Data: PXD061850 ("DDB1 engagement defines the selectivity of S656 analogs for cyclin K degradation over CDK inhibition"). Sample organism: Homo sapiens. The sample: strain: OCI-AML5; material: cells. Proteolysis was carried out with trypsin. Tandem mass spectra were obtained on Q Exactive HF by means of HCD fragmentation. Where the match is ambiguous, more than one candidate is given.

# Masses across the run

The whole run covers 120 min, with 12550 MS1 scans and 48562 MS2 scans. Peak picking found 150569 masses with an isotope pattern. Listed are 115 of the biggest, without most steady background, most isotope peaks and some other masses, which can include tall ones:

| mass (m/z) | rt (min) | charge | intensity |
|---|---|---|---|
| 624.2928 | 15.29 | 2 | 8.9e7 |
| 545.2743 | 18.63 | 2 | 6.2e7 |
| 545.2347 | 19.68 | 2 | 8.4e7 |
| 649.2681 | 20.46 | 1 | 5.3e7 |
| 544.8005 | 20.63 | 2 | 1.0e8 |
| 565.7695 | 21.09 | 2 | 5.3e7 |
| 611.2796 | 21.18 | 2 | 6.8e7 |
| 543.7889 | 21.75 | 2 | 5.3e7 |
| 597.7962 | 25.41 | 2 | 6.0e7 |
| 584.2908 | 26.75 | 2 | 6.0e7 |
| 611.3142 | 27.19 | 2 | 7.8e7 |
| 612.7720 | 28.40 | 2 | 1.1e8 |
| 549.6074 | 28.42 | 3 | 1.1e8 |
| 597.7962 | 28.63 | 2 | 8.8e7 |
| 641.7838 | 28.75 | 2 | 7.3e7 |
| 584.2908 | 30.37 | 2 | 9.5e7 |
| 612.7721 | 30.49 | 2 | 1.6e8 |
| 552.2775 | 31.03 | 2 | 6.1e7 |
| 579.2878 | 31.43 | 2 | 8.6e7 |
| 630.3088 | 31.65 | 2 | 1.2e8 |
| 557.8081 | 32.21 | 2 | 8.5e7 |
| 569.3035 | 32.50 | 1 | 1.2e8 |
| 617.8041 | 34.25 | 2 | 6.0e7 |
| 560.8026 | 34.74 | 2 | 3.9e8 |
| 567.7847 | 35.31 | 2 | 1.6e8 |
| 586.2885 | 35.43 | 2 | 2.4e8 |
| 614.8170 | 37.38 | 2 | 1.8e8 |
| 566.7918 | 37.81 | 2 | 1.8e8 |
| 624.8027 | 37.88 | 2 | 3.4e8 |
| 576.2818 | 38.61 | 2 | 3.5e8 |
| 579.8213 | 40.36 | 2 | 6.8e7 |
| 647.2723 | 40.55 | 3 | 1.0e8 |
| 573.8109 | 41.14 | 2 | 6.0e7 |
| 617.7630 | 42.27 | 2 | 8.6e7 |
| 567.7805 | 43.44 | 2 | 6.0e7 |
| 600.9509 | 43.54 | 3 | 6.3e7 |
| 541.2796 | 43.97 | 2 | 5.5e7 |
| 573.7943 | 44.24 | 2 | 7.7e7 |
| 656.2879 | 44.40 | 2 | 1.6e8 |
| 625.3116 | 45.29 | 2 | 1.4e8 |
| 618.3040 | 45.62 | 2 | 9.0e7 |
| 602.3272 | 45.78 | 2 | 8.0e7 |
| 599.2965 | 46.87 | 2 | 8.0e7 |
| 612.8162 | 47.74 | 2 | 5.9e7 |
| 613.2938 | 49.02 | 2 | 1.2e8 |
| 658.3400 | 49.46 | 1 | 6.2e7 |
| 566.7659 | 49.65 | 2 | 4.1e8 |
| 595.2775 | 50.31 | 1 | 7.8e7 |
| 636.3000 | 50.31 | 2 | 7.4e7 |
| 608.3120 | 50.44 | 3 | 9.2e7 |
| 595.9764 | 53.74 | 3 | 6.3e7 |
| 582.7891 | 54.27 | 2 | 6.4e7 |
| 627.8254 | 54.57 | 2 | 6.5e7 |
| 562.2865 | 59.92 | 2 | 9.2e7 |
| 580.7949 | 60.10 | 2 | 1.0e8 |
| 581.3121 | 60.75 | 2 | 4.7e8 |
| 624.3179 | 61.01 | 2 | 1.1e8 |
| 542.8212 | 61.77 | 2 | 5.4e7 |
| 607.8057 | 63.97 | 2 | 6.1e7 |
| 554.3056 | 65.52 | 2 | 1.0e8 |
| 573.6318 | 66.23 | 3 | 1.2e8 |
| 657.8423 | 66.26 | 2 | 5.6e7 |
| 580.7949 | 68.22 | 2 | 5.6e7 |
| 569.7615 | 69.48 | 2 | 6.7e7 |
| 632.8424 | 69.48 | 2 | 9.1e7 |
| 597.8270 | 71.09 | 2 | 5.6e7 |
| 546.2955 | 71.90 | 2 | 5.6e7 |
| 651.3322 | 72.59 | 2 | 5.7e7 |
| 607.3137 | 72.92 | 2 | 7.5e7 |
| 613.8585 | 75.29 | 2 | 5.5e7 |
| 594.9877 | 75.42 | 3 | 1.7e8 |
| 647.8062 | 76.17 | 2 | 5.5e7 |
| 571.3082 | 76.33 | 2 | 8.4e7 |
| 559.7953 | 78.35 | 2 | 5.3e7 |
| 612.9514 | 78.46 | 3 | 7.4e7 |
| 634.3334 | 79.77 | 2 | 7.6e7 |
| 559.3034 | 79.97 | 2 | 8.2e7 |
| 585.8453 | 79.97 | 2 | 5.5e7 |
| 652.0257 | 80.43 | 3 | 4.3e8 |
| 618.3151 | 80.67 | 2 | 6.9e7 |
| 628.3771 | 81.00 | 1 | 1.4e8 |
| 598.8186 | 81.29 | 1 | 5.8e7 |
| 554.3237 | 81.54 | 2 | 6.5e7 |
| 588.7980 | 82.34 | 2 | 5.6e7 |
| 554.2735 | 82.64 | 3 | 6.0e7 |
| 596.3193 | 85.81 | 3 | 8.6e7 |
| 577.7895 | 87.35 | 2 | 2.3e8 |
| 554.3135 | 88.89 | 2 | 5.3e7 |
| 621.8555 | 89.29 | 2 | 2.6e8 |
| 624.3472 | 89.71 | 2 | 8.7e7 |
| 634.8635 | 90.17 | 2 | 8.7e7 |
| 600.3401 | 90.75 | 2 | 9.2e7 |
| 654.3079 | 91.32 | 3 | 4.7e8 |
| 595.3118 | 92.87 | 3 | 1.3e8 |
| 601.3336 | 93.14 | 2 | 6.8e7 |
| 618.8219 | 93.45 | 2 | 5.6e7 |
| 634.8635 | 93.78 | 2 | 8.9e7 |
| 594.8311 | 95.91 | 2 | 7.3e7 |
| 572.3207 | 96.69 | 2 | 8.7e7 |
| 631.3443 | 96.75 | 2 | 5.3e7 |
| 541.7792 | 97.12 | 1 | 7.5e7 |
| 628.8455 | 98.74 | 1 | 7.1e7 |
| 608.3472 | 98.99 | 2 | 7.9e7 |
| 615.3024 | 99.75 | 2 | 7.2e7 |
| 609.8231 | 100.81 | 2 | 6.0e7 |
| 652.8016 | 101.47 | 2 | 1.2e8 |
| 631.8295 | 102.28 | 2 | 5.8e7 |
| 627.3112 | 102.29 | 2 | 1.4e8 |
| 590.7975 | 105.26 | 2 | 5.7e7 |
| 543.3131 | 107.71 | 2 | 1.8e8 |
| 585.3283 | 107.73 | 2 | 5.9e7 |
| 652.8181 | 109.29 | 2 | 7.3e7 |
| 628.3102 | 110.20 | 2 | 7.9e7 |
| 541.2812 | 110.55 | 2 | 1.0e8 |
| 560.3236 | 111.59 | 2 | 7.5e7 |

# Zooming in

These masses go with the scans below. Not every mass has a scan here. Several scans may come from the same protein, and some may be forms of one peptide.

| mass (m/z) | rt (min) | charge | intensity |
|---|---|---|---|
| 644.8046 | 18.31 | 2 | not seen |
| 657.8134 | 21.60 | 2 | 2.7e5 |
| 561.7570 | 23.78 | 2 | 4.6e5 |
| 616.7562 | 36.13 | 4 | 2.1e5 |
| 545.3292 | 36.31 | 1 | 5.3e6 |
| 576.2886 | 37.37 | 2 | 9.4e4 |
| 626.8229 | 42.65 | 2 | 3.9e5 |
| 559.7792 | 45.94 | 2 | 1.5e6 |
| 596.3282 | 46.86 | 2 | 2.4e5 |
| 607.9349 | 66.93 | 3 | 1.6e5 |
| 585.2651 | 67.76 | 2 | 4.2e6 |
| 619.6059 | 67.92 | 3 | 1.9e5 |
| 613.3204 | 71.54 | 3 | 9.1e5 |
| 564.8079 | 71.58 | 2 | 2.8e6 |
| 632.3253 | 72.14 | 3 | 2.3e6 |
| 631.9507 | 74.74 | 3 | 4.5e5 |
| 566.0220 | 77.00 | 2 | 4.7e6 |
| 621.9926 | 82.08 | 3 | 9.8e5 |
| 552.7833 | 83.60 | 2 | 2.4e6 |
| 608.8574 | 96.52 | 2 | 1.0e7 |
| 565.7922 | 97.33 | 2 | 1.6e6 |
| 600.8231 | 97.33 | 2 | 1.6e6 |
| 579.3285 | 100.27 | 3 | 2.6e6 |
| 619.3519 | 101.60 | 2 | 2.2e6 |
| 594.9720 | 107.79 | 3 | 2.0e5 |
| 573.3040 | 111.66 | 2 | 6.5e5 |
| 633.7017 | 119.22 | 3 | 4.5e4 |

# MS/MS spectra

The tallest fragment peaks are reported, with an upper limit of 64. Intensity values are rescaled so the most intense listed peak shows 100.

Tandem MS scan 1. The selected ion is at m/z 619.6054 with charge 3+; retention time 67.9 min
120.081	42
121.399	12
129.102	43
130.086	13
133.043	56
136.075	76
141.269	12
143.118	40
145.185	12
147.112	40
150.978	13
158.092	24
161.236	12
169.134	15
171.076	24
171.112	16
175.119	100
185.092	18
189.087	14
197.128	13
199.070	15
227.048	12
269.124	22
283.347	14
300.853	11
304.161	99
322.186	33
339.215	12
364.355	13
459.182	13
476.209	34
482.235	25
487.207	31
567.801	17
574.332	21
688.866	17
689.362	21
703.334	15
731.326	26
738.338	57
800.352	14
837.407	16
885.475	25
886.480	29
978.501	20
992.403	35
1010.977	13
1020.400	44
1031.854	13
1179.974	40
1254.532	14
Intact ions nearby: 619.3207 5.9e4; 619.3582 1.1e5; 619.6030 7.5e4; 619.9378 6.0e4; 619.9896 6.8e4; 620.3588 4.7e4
Assignments:
| m/z | ion |
|---|---|
| 120.081 | imm(F) |
| 133.043 | imm(C(cam)) |
| 136.075 | imm(Y) |
| 158.092 | y1-NH3 |
| 171.076 | b2 |
| 175.119 | y1 |
| 304.161 | y2 |
| 459.182 | y4-NH3 |
| 476.209 | y4 |
| 487.207 | b4 |
| 703.334 | a6 |
| 731.326 | b6 |
| 738.338 | y6 |
| 837.407 | y7 |
| 992.403 | a8 |
| 1020.400 | b8 |
Assignment: [Delta:H(2)C(2)]-SGC[Carbamidomethyl]RPFC[Carbamidomethyl]EVYVGDER
Match confidence: 0.85

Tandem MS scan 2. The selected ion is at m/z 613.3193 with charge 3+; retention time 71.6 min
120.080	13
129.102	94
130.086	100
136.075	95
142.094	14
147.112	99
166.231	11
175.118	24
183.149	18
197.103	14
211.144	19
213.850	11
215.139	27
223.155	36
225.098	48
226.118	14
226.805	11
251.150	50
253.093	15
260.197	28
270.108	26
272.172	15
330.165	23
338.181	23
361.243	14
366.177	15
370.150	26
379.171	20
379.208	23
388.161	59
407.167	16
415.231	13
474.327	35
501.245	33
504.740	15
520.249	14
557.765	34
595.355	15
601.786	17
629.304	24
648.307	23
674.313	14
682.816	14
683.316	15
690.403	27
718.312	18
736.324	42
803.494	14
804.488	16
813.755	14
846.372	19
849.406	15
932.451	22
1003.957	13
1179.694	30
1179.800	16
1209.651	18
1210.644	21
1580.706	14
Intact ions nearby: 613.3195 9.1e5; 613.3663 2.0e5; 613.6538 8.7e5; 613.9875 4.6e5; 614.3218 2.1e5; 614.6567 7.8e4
Assignments:
| m/z | ion |
|---|---|
| 129.102 | y1-H2O |
| 130.086 | y1-NH3 |
| 136.075 | imm(Y) |
| 147.112 | y1 |
| 260.197 | y2 |
| 270.108 | internal PGD |
| 330.165 | internal LTD |
| 338.181 | internal SHL |
| 361.243 | y3 |
| 366.177 | internal DHL |
| 370.150 | b3-H2O |
| 379.208 | internal HLQ |
| 388.161 | b3 |
| 407.167 | internal PGDH |
| 474.327 | y4 |
| 501.245 | b4 |
| 520.249 | internal PGDHL |
| 629.304 | b5 |
| 682.816 | b12²⁺ |
| 683.316 | b12²⁺+i |
| 690.403 | y6 |
| 803.494 | y7 |
| 1209.651 | y11 |
| 1210.644 | y11+i |
Assignment: YSHLQPGDHLTDITLK
Match confidence: 0.99

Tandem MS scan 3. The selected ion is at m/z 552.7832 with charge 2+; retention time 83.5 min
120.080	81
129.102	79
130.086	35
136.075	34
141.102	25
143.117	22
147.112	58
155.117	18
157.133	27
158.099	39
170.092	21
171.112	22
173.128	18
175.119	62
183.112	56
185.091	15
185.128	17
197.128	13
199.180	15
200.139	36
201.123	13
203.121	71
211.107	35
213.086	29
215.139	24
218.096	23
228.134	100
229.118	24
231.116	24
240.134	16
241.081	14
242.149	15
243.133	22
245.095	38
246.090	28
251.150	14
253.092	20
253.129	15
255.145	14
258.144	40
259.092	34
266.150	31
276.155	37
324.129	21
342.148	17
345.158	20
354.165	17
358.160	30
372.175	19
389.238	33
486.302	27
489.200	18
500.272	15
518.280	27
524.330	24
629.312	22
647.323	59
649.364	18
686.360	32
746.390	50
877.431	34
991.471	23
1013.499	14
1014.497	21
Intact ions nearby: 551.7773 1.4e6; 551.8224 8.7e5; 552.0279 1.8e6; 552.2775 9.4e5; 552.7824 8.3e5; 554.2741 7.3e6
Assignments:
| m/z | ion |
|---|---|
| 129.102 | y1-H2O |
| 130.086 | y1-NH3 |
| 147.112 | y1 |
| 200.139 | a2 |
| 211.107 | b2-NH3 |
| 228.134 | b2 |
| 258.144 | y2-H2O |
| 276.155 | y2 |
| 342.148 | b3-NH3 |
| 345.158 | internal NMV |
| 354.165 | internal EEL-H2O |
| 358.160 | internal VEE |
| 372.175 | internal EEL |
| 389.238 | y3 |
| 489.200 | internal MVEE |
| 500.272 | y4-H2O |
| 518.280 | y4 |
| 629.312 | y5-H2O |
| 647.323 | y5 |
| 746.390 | y6 |
| 877.431 | y7 |
| 991.471 | y8 |
Assignment: INMVEELEK
Match confidence: 0.99

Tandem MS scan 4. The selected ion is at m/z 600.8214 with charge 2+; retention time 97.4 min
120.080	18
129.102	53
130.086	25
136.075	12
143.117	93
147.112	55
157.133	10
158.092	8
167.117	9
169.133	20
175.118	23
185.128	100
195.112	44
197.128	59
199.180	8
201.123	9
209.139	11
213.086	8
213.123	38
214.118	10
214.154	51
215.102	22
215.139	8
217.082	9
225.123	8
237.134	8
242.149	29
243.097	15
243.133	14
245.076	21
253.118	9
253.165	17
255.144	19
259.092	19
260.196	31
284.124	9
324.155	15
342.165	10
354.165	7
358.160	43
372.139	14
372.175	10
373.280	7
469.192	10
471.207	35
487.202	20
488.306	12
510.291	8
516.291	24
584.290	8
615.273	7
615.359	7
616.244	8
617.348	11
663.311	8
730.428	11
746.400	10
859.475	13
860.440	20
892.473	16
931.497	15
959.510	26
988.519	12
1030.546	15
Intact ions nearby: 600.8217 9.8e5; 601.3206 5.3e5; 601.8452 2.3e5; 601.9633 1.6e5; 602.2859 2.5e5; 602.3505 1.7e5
Assignments:
| m/z | ion |
|---|---|
| 129.102 | y1-H2O |
| 130.086 | y1-NH3 |
| 147.112 | y1 |
| 185.128 | a2 |
| 195.112 | b2-H2O |
| 213.123 | b2 |
| 260.196 | y2 |
| 324.155 | b3-H2O |
| 342.165 | b3 |
| 354.165 | internal EEI-H2O |
| 358.160 | internal IED |
| 372.175 | internal EEI |
| 373.280 | y3 |
| 471.207 | b4 |
| 487.202 | internal EIED |
| 488.306 | y4 |
| 584.290 | b5 |
| 617.348 | y5 |
| 730.428 | y6 |
| 859.475 | y7 |
| 988.519 | y8 |
Assignment: [Delta:H(2)C(2)]-VSEEIEDIIK
Match confidence: 0.90

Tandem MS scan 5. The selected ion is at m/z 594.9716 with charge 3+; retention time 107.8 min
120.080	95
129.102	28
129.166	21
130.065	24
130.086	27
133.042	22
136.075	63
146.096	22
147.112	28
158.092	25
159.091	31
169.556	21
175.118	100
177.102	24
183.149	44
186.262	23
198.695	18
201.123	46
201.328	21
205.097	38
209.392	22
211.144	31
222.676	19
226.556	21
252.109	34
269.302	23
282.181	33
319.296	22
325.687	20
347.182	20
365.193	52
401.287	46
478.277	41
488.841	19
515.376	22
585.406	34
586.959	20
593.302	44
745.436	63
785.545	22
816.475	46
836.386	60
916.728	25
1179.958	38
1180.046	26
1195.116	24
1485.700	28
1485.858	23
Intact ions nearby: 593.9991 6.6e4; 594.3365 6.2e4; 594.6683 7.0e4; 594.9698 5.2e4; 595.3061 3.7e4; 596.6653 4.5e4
Assignments:
| m/z | ion |
|---|---|
| 133.042 | imm(C(cam)) |
| 158.092 | y1-NH3 |
| 175.118 | y1 |
| 252.109 | b2 |
| 347.182 | b3-H2O |
| 365.193 | b3 |
| 401.287 | y3 |
| 478.277 | b4 |
| 585.406 | y5 |
| 593.302 | b5 |
| 745.436 | y6 |
| 816.475 | y7 |
| 836.386 | b7 |
Assignment: HNLIDQDMAC[Carbamidomethyl]AILIR
Match confidence: 0.99

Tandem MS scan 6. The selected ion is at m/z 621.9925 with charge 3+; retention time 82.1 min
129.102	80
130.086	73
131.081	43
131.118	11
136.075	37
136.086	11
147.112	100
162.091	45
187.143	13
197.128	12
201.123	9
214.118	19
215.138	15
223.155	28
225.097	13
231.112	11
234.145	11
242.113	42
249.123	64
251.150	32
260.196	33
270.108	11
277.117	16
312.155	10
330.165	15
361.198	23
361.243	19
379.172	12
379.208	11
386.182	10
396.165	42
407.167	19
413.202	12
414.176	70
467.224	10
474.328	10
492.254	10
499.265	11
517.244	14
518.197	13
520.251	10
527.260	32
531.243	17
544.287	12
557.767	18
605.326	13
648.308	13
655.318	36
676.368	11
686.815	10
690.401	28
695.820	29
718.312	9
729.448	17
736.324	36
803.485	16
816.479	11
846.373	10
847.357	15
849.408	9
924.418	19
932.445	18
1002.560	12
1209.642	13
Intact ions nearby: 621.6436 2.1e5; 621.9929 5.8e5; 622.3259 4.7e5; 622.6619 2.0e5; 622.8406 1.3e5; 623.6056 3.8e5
Relative to scan 2, this peptide measures about 26.02 Da heavier. The peaks in common include that scan's y1, y2, y3, y4, y6, y7 and y11. Shifted by that mass, divided by the ion's charge: scan 2's b3 to 414.176, b4 to 527.260, b5 to 655.318, b12²⁺ to 695.820.
Assignments:
| m/z | ion |
|---|---|
| 129.102 | y1-H2O |
| 130.086 | y1-NH3 |
| 136.075 | imm(Y) |
| 147.112 | y1 |
| 162.091 | a1 |
| 187.143 | internal LT-CO |
| 197.128 | internal LT-H2O |
| 215.138 | internal LT |
| 223.155 | internal HL-CO |
| 225.097 | internal SH |
| 249.123 | a2 |
| 251.150 | internal HL |
| 260.196 | y2 |
| 270.108 | internal PGD |
| 277.117 | b2 |
| 312.155 | internal LTD-H2O |
| 330.165 | internal LTD |
| 361.243 | y3 |
| 379.208 | internal HLQ |
| 386.182 | a3 |
| 396.165 | b3-H2O |
| 407.167 | internal PGDH |
| 414.176 | b3 |
| 467.224 | internal DHLT |
| 474.328 | y4 |
| 499.265 | a4 |
| 520.251 | internal PGDHL |
| 527.260 | b4 |
| 531.243 | b9²⁺ |
| 605.326 | y11²⁺ |
| 655.318 | b5 |
| 686.815 | b12-H2O²⁺ |
| 690.401 | y6 |
| 695.820 | b12²⁺ |
| 803.485 | y7 |
| 924.418 | b8 |
| 1209.642 | y11 |
Assignment: [Delta:H(2)C(2)]-YSHLQPGDHLTDITLK
Match confidence: 0.85

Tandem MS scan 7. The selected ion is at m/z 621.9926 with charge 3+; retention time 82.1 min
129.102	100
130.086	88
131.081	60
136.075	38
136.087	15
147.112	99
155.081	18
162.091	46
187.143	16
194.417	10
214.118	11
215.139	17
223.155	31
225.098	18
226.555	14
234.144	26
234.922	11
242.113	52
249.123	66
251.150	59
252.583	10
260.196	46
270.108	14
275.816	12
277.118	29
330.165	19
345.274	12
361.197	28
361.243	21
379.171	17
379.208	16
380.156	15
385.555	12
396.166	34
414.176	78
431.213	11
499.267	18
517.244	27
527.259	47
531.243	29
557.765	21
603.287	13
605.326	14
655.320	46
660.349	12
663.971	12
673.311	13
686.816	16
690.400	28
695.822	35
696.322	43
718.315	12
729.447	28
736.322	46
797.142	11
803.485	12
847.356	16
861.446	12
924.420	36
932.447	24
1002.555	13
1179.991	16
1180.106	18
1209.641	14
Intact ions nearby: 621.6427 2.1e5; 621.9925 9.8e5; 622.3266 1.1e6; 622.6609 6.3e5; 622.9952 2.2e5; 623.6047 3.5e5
The same precursor as scan 6 and at about the same time. The peaks in common include that scan's b12²⁺, y1, y2, y3, y6, y7, y11 and y11²⁺.
Assignments:
| m/z | ion |
|---|---|
| 129.102 | y1-H2O |
| 130.086 | y1-NH3 |
| 136.075 | imm(Y) |
| 147.112 | y1 |
| 155.081 | internal PG |
| 162.091 | a1 |
| 187.143 | internal LT-CO |
| 215.139 | internal LT |
| 223.155 | internal HL-CO |
| 225.098 | internal SH |
| 249.123 | a2 |
| 251.150 | internal HL |
| 260.196 | y2 |
| 270.108 | internal PGD |
| 277.118 | b2 |
| 330.165 | internal LTD |
| 361.243 | y3 |
| 379.208 | internal HLQ |
| 396.166 | b3-H2O |
| 414.176 | b3 |
| 431.213 | internal TDIT |
| 499.267 | a4 |
| 527.259 | b4 |
| 531.243 | b9²⁺ |
| 605.326 | y11²⁺ |
| 655.320 | b5 |
| 660.349 | y12-H2O²⁺ |
| 686.816 | b12-H2O²⁺ |
| 690.400 | y6 |
| 695.822 | b12²⁺ |
| 696.322 | b12²⁺+i |
| 803.485 | y7 |
| 924.420 | b8 |
| 1209.641 | y11 |
Assignment: [Delta:H(2)C(2)]-YSHLQPGDHLTDITLK
Match confidence: 0.85

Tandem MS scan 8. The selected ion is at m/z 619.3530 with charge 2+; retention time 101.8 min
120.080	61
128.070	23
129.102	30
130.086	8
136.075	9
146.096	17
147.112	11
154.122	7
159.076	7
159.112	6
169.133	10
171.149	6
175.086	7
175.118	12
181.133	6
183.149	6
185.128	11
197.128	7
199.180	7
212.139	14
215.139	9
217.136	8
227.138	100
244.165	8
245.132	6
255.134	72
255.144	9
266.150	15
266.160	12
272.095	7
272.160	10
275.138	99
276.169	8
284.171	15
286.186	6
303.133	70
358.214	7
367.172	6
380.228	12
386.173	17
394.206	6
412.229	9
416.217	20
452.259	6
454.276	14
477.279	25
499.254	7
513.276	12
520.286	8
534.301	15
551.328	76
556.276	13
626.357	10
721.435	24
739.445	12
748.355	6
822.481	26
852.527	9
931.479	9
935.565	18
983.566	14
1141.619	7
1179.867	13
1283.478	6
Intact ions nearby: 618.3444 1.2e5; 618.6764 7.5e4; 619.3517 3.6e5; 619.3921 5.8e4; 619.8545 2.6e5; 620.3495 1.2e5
Assignments:
| m/z | ion |
|---|---|
| 128.070 | a1 |
| 129.102 | y1-H2O |
| 130.086 | y1-NH3 |
| 147.112 | y1 |
| 227.138 | a2 |
| 255.134 | b2 |
| 266.160 | y2-H2O |
| 272.160 | internal ITG |
| 284.171 | y2 |
| 358.214 | internal MIL |
| 367.172 | internal TGAH |
| 386.173 | b3 |
| 412.229 | y4 |
| 499.254 | b4 |
| 513.276 | y5 |
| 626.357 | y6 |
| 721.435 | y7-H2O |
| 739.445 | y7 |
| 852.527 | y8 |
| 983.566 | y9 |
Assignment: [Delta:H(2)C(2)]-EVMILITGAHK
Match confidence: 0.90

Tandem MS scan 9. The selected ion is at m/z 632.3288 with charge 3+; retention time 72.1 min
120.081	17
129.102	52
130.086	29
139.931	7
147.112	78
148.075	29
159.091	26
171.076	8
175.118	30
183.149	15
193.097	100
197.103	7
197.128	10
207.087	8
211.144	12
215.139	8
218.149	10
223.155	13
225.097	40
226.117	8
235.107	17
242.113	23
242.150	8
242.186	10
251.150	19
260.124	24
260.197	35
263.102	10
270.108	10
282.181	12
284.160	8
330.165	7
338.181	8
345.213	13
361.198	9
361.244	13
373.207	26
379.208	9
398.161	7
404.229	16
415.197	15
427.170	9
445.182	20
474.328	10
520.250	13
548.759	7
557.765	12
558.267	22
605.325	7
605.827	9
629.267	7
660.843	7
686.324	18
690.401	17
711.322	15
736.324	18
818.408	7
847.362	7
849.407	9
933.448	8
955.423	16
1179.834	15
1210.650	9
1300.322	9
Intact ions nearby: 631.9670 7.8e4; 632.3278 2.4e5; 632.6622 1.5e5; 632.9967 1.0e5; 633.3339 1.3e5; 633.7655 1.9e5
Assignments:
| m/z | ion |
|---|---|
| 129.102 | y1-H2O |
| 130.086 | y1-NH3 |
| 147.112 | y1 |
| 193.097 | a1 |
| 242.186 | y2-H2O |
| 260.197 | y2 |
| 270.108 | internal PGD |
| 330.165 | internal LTD |
| 338.181 | internal SHL |
| 361.244 | y3 |
| 379.208 | internal HLQ |
| 427.170 | b3-H2O |
| 445.182 | b3 |
| 474.328 | y4 |
| 520.250 | internal PGDHL |
| 558.267 | b4 |
| 605.325 | y11²⁺ |
| 605.827 | y11²⁺+i |
| 660.843 | y12-NH3²⁺ |
| 686.324 | b5 |
| 690.401 | y6 |
| 711.322 | b12²⁺ |
| 955.423 | b8 |
Assignment: [Carbamidomethyl]-YSHLQPGDHLTDITLK
Match confidence: 0.40
Runners-up: YSH[Carbamidomethyl]LQPGDHLTDITLK (confidence 0.30)
The peaks do not settle the modification site.

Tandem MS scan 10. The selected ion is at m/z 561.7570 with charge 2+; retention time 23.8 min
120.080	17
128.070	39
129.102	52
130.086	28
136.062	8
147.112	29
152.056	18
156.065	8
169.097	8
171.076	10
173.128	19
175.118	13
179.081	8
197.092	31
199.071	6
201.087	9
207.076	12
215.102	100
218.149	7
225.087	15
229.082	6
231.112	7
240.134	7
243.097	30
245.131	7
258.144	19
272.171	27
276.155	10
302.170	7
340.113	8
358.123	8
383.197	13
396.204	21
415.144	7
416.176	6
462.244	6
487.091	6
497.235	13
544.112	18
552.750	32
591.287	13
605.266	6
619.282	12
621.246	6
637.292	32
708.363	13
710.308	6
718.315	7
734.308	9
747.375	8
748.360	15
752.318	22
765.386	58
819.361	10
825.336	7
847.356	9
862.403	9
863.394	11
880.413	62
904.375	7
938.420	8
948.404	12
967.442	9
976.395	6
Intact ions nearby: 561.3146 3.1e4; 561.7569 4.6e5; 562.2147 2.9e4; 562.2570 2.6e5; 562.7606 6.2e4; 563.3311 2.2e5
Assignments:
| m/z | ion |
|---|---|
| 120.080 | imm(F) |
| 128.070 | a1 |
| 129.102 | y1-H2O |
| 130.086 | y1-NH3 |
| 147.112 | y1 |
| 156.065 | b1 |
| 215.102 | a2 |
| 225.087 | b2-H2O |
| 243.097 | b2 |
| 258.144 | y2-H2O |
| 276.155 | y2 |
| 340.113 | b3-H2O |
| 358.123 | b3 |
| 383.197 | y6²⁺ |
| 415.144 | b4 |
| 552.750 | p-H2O²⁺ |
| 708.363 | y5 |
| 718.315 | b6 |
| 747.375 | y6-H2O |
| 748.360 | y6-NH3 |
| 765.386 | y6 |
| 819.361 | a7 |
| 847.356 | b7 |
| 862.403 | y7-H2O |
| 863.394 | y7-NH3 |
| 880.413 | y7 |
| 948.404 | a8 |
| 967.442 | y8 |
| 976.395 | b8 |
Assignment: [Delta:H(2)C(2)]-ESDGFREEK
Match confidence: 0.90

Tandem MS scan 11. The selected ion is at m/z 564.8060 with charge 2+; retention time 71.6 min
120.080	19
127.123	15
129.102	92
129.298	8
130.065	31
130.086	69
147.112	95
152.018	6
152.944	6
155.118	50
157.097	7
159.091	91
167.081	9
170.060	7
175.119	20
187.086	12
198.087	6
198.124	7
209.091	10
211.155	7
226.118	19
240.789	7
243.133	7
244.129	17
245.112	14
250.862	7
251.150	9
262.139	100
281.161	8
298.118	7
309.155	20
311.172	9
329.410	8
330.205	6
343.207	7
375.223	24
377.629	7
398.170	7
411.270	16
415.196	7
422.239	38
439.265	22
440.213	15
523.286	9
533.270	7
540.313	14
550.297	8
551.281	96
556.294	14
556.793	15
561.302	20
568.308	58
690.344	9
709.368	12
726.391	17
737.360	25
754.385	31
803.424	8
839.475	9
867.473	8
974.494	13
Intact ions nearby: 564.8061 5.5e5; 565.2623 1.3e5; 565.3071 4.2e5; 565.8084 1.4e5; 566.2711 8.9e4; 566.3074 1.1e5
Assignments:
| m/z | ion |
|---|---|
| 127.123 | a1 |
| 129.102 | y1-H2O |
| 130.086 | y1-NH3 |
| 147.112 | y1 |
| 155.118 | b1 |
| 159.091 | imm(W) |
| 243.133 | internal LE |
| 244.129 | y2-H2O |
| 245.112 | y2-NH3 |
| 262.139 | y2 |
| 309.155 | b3-NH3 |
| 375.223 | y3 |
| 411.270 | a4 |
| 415.196 | internal WLD |
| 422.239 | b4-NH3 |
| 439.265 | b4 |
| 540.313 | a5 |
| 550.297 | b5-H2O |
| 551.281 | b5-NH3 |
| 556.294 | p-NH3²⁺ |
| 556.793 | p-NH3²⁺+i |
| 561.302 | y4 |
| 568.308 | b5 |
| 690.344 | y5 |
| 726.391 | a6 |
| 737.360 | b6-NH3 |
| 754.385 | b6 |
| 803.424 | y6 |
| 839.475 | a7 |
| 867.473 | b7 |
| 974.494 | y8 |
Assignment: [Delta:H(2)C(2)]-KGNLEWLDK
Match confidence: 0.90

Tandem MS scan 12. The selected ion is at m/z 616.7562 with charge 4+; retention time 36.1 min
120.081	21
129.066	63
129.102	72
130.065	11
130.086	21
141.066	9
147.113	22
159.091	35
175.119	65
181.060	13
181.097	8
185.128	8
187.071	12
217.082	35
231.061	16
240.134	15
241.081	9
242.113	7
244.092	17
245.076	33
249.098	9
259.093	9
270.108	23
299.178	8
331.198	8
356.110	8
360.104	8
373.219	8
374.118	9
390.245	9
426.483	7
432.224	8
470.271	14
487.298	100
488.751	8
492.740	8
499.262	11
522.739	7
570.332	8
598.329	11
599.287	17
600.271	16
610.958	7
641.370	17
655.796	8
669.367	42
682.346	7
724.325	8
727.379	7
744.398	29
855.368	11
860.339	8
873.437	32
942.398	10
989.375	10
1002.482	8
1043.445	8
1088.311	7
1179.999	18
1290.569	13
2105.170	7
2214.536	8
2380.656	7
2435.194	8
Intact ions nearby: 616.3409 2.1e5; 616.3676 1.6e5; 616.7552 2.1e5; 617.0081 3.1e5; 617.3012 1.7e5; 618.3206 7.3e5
Assignments:
| m/z | ion |
|---|---|
| 129.066 | b2 |
| 159.091 | imm(W) |
| 175.119 | y1 |
| 244.092 | b3 |
| 299.178 | y5-H2O²⁺ |
| 356.110 | internal DEE-H2O |
| 360.104 | internal DED |
| 373.219 | y3-NH3 |
| 374.118 | internal DEE |
| 390.245 | y3 |
| 470.271 | y4-NH3 |
| 487.298 | y4 |
| 492.740 | y8-H2O²⁺ |
| 598.329 | y5-NH3 |
| 727.379 | y6-NH3 |
| 744.398 | y6 |
| 873.437 | y7 |
| 989.375 | b9 |
| 1002.482 | y8 |
Assignment: GADEDDEKEWGDDEEEQPSKR
Match confidence: 0.99

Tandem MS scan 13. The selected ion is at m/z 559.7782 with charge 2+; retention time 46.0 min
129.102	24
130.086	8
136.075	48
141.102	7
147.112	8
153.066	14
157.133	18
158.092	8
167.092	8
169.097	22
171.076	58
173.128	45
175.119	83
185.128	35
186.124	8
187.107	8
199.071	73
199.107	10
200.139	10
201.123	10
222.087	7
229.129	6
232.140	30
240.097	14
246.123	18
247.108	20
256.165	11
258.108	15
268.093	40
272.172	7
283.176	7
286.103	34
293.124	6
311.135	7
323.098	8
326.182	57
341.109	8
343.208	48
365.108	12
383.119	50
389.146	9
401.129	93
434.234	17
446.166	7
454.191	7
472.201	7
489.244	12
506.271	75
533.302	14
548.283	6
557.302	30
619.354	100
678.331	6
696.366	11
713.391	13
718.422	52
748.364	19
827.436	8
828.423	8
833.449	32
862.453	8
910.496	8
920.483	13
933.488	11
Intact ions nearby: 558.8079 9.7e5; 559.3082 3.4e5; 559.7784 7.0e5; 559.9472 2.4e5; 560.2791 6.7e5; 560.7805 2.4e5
Assignments:
| m/z | ion |
|---|---|
| 136.075 | imm(Y) |
| 141.102 | internal PA-CO |
| 158.092 | y1-NH3 |
| 169.097 | internal PA |
| 171.076 | a2 |
| 175.119 | y1 |
| 199.071 | b2 |
| 229.129 | y2-NH3 |
| 258.108 | a3 |
| 268.093 | b3-H2O |
| 286.103 | b3 |
| 326.182 | y3-NH3 |
| 343.208 | y3 |
| 383.119 | b4-H2O |
| 401.129 | b4 |
| 489.244 | y4-NH3 |
| 506.271 | y4 |
| 619.354 | y5 |
| 718.422 | y6 |
| 833.449 | y7 |
| 920.483 | y8 |
Assignment: [Delta:H(2)C(2)]-DGSDVIYPAR
Match confidence: 0.90

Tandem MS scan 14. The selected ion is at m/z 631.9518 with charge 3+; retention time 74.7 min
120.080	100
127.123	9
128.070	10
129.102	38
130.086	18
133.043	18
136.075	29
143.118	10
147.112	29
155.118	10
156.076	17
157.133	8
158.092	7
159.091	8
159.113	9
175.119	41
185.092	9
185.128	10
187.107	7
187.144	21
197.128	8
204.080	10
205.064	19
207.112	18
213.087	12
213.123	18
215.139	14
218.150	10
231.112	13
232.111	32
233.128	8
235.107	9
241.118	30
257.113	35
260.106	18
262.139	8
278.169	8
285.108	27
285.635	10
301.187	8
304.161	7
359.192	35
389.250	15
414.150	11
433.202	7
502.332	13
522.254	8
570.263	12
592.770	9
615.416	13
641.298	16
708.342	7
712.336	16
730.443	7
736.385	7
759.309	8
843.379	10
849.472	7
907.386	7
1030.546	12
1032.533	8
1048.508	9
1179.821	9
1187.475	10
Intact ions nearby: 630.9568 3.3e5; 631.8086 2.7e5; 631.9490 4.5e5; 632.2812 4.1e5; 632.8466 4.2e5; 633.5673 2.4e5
Assignments: none
Assignment: not identified

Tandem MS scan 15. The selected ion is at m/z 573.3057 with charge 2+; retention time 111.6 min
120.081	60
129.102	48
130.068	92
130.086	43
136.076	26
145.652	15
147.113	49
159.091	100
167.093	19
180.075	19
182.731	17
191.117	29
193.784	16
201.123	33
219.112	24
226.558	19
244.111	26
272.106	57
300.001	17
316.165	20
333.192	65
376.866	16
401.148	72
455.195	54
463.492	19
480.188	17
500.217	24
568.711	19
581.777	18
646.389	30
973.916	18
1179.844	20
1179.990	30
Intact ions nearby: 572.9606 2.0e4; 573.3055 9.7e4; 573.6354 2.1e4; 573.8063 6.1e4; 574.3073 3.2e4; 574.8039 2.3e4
Assignments:
| m/z | ion |
|---|---|
| 129.102 | y1-H2O |
| 130.068 | a1 |
| 130.086 | y1-NH3 |
| 147.113 | y1 |
| 159.091 | imm(W) |
| 201.123 | internal IS |
| 244.111 | a2 |
| 272.106 | b2 |
| 316.165 | y2-NH3 |
| 333.192 | y2 |
| 401.148 | b3 |
| 500.217 | b4 |
| 646.389 | y5 |
Assignment: [Delta:H(2)C(2)]-MNEVISLWK
Match confidence: 0.90

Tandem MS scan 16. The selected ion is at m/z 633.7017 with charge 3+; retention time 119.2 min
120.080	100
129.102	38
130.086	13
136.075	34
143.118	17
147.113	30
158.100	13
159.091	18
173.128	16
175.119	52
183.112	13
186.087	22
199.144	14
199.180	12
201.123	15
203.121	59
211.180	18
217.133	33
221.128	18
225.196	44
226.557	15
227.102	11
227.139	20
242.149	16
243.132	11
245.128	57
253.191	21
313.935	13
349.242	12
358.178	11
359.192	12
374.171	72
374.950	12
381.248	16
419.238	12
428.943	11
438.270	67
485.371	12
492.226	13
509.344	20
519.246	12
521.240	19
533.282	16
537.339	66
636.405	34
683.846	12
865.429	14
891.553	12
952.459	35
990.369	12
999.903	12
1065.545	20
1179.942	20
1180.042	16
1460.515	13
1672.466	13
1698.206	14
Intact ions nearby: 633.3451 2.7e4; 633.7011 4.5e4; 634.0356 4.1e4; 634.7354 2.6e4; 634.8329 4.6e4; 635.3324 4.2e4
Assignments:
| m/z | ion |
|---|---|
| 120.080 | imm(F) |
| 175.119 | y1 |
| 225.196 | a2 |
| 253.191 | b2 |
| 381.248 | b3 |
| 419.238 | y3 |
| 438.270 | b4 |
| 509.344 | a5 |
| 533.282 | y4 |
| 537.339 | b5 |
| 636.405 | b6 |
| 865.429 | y7 |
| 952.459 | y8 |
| 1065.545 | y9 |
Assignment: [Delta:H(2)C(2)]-ILQGVVVVLSGFQNPFR
Match confidence: 0.90

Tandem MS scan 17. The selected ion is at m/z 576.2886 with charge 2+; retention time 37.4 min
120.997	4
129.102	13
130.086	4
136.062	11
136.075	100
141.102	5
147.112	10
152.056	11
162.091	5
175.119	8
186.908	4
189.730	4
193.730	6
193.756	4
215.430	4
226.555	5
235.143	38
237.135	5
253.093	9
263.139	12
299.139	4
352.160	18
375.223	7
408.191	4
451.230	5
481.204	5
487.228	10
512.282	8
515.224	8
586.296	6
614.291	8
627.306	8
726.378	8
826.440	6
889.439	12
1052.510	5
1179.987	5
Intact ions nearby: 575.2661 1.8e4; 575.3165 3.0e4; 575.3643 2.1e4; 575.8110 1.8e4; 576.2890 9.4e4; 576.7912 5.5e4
Assignments:
| m/z | ion |
|---|---|
| 129.102 | y1-H2O |
| 130.086 | y1-NH3 |
| 136.075 | imm(Y) |
| 147.112 | y1 |
| 235.143 | a2 |
| 237.135 | internal HV |
| 253.093 | internal DH |
| 263.139 | b2 |
| 352.160 | internal VDH |
| 375.223 | y3 |
| 408.191 | b3-H2O |
| 451.230 | internal VDHV |
| 481.204 | internal DHVE |
| 512.282 | y4 |
| 515.224 | internal YVDH |
| 627.306 | y5 |
| 726.378 | y6 |
| 889.439 | y7 |
| 1052.510 | y8 |
Assignment: VYYVDHVEK
Match confidence: 0.99

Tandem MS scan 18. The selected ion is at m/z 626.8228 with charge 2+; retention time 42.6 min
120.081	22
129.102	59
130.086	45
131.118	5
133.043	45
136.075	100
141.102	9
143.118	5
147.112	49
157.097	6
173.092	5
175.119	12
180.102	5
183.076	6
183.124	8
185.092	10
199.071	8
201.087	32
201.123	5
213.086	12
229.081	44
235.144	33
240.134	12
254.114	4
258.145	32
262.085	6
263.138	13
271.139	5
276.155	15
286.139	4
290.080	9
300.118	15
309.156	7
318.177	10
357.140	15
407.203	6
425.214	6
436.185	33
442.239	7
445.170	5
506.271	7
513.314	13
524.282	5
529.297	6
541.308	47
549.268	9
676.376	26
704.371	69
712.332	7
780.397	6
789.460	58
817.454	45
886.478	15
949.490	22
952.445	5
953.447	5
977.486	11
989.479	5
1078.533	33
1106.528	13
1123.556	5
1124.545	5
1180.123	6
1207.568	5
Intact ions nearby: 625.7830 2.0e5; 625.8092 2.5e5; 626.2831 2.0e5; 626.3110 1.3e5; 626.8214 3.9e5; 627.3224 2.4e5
Assignments:
| m/z | ion |
|---|---|
| 129.102 | y1-H2O |
| 130.086 | y1-NH3 |
| 133.043 | imm(C(cam)) |
| 136.075 | imm(Y) |
| 147.112 | y1 |
| 183.124 | b1 |
| 201.123 | internal TV |
| 235.144 | internal VY-CO |
| 258.145 | y2-H2O |
| 262.085 | internal C[Carbamidomethyl]E-CO |
| 263.138 | internal VY |
| 276.155 | y2 |
| 290.080 | internal C[Carbamidomethyl]E |
| 425.214 | b4-NH3 |
| 436.185 | y3 |
| 442.239 | b4 |
| 513.314 | a5 |
| 524.282 | b5-NH3 |
| 541.308 | b5 |
| 549.268 | y4 |
| 676.376 | a6 |
| 704.371 | b6 |
| 712.332 | y5 |
| 789.460 | a7 |
| 817.454 | b7 |
| 949.490 | a8 |
| 977.486 | b8 |
| 1078.533 | a9 |
| 1106.528 | b9 |
Assignment: [Delta:H(2)C(2)]-RGTTVYLC[Carbamidomethyl]EK
Match confidence: 0.80

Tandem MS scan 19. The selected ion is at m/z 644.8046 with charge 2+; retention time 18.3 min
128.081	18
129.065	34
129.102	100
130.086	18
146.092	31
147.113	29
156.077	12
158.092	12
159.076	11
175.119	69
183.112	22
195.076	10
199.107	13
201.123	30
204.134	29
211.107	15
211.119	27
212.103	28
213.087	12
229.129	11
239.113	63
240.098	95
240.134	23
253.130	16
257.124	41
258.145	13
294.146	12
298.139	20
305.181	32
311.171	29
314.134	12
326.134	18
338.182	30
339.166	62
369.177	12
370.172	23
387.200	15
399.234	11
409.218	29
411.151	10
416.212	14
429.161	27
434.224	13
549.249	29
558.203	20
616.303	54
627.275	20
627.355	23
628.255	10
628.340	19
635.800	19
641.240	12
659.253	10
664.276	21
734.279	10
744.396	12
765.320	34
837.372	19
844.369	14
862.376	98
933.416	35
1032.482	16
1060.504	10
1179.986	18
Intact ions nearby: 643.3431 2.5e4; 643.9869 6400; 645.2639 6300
Assignments:
| m/z | ion |
|---|---|
| 129.102 | y1-H2O |
| 130.086 | y1-NH3 |
| 147.113 | y1 |
| 159.076 | internal TG |
| 199.107 | internal PT |
| 204.134 | y2 |
| 229.129 | a2 |
| 239.113 | b2-H2O |
| 240.098 | b2-NH3 |
| 257.124 | b2 |
| 305.181 | y3 |
| 314.134 | internal PTD |
| 338.182 | b3-H2O |
| 339.166 | b3-NH3 |
| 409.218 | b4-H2O |
| 416.212 | y4-H2O |
| 429.161 | internal PTDD |
| 434.224 | y4 |
| 549.249 | y5 |
| 558.203 | internal PTDDE |
| 635.800 | p-H2O²⁺ |
| 659.253 | internal PTDDET |
| 664.276 | y6 |
| 765.320 | y7 |
| 837.372 | b8-H2O |
| 844.369 | y8-H2O |
| 862.376 | y8 |
| 933.416 | y9 |
| 1032.482 | y10 |
Assignment: QQVAPTDDETGK
Match confidence: 0.99

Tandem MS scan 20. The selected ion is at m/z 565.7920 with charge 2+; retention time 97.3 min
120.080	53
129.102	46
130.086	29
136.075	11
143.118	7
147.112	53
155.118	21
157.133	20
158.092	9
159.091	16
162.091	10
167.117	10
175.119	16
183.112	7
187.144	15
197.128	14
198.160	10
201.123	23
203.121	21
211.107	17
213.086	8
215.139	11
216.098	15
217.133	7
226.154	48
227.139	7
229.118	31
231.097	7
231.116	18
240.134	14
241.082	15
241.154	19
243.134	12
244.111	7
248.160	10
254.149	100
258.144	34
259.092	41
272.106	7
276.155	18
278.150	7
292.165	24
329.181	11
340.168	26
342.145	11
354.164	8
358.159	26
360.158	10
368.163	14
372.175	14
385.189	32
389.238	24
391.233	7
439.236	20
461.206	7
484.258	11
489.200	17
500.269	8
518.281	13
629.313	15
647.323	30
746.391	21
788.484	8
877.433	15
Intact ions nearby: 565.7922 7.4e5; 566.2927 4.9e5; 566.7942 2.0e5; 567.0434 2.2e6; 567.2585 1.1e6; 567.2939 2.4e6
Compared with scan 3, this peptide measures about 26.02 Da heavier. The peaks in common include that scan's y1, y2, y3, y4, y5, y6 and y7. Moved by the same mass: that scan's b2 to 254.149.
Assignments:
| m/z | ion |
|---|---|
| 129.102 | y1-H2O |
| 130.086 | y1-NH3 |
| 147.112 | y1 |
| 226.154 | a2 |
| 254.149 | b2 |
| 258.144 | y2-H2O |
| 276.155 | y2 |
| 342.145 | internal MVE-H2O |
| 354.164 | internal EEL-H2O |
| 358.159 | internal VEE |
| 360.158 | internal MVE |
| 368.163 | b3-NH3 |
| 372.175 | internal EEL |
| 385.189 | b3 |
| 389.238 | y3 |
| 484.258 | b4 |
| 489.200 | internal MVEE |
| 500.269 | y4-H2O |
| 518.281 | y4 |
| 629.313 | y5-H2O |
| 647.323 | y5 |
| 746.391 | y6 |
| 877.433 | y7 |
Assignment: [Delta:H(2)C(2)]-INMVEELEK
Match confidence: 0.90

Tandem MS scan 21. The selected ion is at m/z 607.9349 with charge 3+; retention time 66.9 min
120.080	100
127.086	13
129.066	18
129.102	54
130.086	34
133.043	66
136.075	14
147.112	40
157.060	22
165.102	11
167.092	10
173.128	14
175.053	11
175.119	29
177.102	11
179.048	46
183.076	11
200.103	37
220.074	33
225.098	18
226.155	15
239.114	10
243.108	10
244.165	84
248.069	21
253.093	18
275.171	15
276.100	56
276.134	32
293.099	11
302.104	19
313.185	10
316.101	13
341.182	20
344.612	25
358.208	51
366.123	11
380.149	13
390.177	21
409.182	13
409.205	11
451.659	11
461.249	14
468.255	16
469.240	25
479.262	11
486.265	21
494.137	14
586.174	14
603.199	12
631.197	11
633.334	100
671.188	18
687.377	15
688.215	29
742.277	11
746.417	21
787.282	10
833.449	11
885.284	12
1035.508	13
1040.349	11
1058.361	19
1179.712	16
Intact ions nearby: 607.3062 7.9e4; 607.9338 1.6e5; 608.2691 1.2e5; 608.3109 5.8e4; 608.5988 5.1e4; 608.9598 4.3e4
Assignments:
| m/z | ion |
|---|---|
| 120.080 | imm(F) |
| 129.102 | y1-H2O |
| 130.086 | y1-NH3 |
| 133.043 | a1 |
| 147.112 | y1 |
| 220.074 | a2 |
| 225.098 | internal DH-CO |
| 226.155 | y2-H2O |
| 243.108 | internal QN |
| 244.165 | y2 |
| 248.069 | b2 |
| 253.093 | internal DH |
| 276.134 | internal FQ |
| 316.101 | b5²⁺ |
| 341.182 | y3-NH3 |
| 344.612 | b6²⁺ |
| 358.208 | y3 |
| 390.177 | internal FQN |
| 409.182 | internal DHGV |
| 451.659 | b8²⁺ |
| 468.255 | y4-H2O |
| 469.240 | y4-NH3 |
| 486.265 | y4 |
| 494.137 | b4 |
| 603.199 | a5 |
| 631.197 | b5 |
| 633.334 | y5 |
| 688.215 | b6 |
| 746.417 | y6 |
| 787.282 | b7 |
| 833.449 | y7 |
| 1035.508 | y9 |
| 1058.361 | b10-H2O |
Assignment: C[Carbamidomethyl]SMDHGVDSSIFQNPK
Match confidence: 0.99

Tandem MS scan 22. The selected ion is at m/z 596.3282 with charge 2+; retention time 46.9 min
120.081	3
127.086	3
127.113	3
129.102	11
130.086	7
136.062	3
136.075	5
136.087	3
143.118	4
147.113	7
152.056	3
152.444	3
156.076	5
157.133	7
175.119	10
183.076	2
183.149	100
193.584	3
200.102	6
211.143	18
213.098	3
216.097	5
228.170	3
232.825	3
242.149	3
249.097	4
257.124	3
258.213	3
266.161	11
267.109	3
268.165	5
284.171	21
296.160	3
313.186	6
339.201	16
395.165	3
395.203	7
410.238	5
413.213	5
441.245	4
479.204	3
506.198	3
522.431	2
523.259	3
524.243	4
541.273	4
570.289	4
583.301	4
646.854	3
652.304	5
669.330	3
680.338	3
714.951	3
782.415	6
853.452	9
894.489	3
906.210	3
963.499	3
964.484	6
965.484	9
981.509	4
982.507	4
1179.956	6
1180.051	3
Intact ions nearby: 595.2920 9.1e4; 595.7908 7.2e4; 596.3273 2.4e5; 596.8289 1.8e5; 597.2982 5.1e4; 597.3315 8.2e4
Assignments:
| m/z | ion |
|---|---|
| 129.102 | y1-H2O |
| 130.086 | y1-NH3 |
| 147.113 | y1 |
| 183.149 | a2 |
| 200.102 | internal QA |
| 211.143 | b2 |
| 242.149 | internal LQ |
| 249.097 | internal EH-H2O |
| 257.124 | internal QQ |
| 266.161 | y2-H2O |
| 267.109 | internal EH |
| 284.171 | y2 |
| 313.186 | internal LQA |
| 339.201 | b3 |
| 395.165 | internal QEH |
| 395.203 | y3-H2O |
| 410.238 | b4 |
| 413.213 | y3 |
| 441.245 | internal QALQ |
| 523.259 | y4-H2O |
| 524.243 | y4-NH3 |
| 541.273 | y4 |
| 652.304 | y5-NH3 |
| 669.330 | y5 |
| 782.415 | y6 |
| 853.452 | y7 |
| 963.499 | y8-H2O |
| 964.484 | y8-NH3 |
| 981.509 | y8 |
| 982.507 | y8+i |
Assignment: [Delta:H(2)C(2)]-ALQALQQEHK
Match confidence: 0.85

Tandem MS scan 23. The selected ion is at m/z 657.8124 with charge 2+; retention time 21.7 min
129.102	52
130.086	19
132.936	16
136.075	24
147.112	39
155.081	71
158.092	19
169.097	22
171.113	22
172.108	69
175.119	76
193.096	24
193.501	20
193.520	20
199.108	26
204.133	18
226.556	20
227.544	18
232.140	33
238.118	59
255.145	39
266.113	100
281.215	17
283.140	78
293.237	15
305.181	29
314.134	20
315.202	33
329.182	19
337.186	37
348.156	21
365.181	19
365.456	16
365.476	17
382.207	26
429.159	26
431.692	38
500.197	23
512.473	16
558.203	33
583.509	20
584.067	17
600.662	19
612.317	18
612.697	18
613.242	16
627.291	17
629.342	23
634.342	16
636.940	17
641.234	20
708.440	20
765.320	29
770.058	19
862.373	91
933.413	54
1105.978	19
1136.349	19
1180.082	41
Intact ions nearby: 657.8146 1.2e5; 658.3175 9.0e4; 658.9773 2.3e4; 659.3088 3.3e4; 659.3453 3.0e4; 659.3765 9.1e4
Compared with scan 19, the neutral mass is about 26.02 Da heavier. Shared peaks include that scan's y1, y2, y3, y7, y8 and y9. Shifted by that mass: scan 19's b2 to 283.140.
Assignments:
| m/z | ion |
|---|---|
| 129.102 | y1-H2O |
| 130.086 | y1-NH3 |
| 147.112 | y1 |
| 155.081 | b1 |
| 204.133 | y2 |
| 255.145 | a2 |
| 266.113 | b2-NH3 |
| 283.140 | b2 |
| 305.181 | y3 |
| 314.134 | internal PTD |
| 365.181 | b3-NH3 |
| 382.207 | b3 |
| 429.159 | internal PTDD |
| 431.692 | y8²⁺ |
| 558.203 | internal PTDDE |
| 765.320 | y7 |
| 862.373 | y8 |
| 933.413 | y9 |
Assignment: [Delta:H(2)C(2)]-QQVAPTDDETGK
Match confidence: 0.90

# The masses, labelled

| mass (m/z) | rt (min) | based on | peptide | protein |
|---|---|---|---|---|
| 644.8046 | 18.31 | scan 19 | QQVAPTDDETGK | SPTAN1 |
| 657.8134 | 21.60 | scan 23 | [Delta:H(2)C(2)]-QQVAPTDDETGK | SPTAN1 |
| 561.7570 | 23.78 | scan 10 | [Delta:H(2)C(2)]-ESDGFREEK | BCLAF1 |
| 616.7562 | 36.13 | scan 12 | GADEDDEKEWGDDEEEQPSKR | SART3 |
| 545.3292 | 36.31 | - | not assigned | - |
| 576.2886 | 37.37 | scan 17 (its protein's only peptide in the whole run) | VYYVDHVEK | ITCH (rests on one peptide) |
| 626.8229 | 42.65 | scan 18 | [Delta:H(2)C(2)]-RGTTVYLC[Carbamidomethyl]EK (uncertain) | DIS3, if the peptide is right |
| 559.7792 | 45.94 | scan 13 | [Delta:H(2)C(2)]-DGSDVIYPAR | DNAJB1 |
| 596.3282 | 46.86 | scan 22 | [Delta:H(2)C(2)]-ALQALQQEHK | VPS25 |
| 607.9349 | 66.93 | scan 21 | C[Carbamidomethyl]SMDHGVDSSIFQNPK | ASCC1 |
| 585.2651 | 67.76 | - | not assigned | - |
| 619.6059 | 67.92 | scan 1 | [Delta:H(2)C(2)]-SGC[Carbamidomethyl]RPFC[Carbamidomethyl]EVYVGDER | GAK |
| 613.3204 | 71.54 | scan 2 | YSHLQPGDHLTDITLK | KARS1 |
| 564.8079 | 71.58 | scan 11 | [Delta:H(2)C(2)]-KGNLEWLDK | VPS25 |
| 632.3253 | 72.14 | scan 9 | [Carbamidomethyl]-YSHLQPGDHLTDITLK (only a guess) | KARS1, if the peptide is right |
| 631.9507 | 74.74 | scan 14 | not assigned | - |
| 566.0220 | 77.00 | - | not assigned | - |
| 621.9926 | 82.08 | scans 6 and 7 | [Delta:H(2)C(2)]-YSHLQPGDHLTDITLK | KARS1 |
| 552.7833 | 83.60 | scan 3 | INMVEELEK | KARS1 |
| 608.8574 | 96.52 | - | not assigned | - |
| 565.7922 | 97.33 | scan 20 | [Delta:H(2)C(2)]-INMVEELEK | KARS1 |
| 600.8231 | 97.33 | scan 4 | [Delta:H(2)C(2)]-VSEEIEDIIK | GGCT |
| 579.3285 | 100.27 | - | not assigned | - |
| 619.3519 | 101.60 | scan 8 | [Delta:H(2)C(2)]-EVMILITGAHK | GNPDA1 (or a close relative) |
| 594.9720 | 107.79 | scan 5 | HNLIDQDMAC[Carbamidomethyl]AILIR | MACF1 |
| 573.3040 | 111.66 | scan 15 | [Delta:H(2)C(2)]-MNEVISLWK | SPTAN1 |
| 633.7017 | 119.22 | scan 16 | [Delta:H(2)C(2)]-ILQGVVVVLSGFQNPFR | XRCC1 |

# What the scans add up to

- Scans 2, 3, 6, 7 and 20: 2 peptides of Lysine--tRNA ligase (KARS1, Q15046). These scans cover residues 112-127 and 394-402 of its 597 residues. Scan 9 may belong here too.
- Scans 11 and 22: 2 peptides of Vacuolar protein-sorting-associated protein 25 (VPS25, Q9BRG1). These scans cover residues 84-92 and 152-161 of its 176 residues.
- Scans 15, 19 and 23: 2 peptides of Spectrin alpha chain, non-erythrocytic 1 (SPTAN1, Q13813). These scans cover residues 653-661 and 958-969 of its 2472 residues.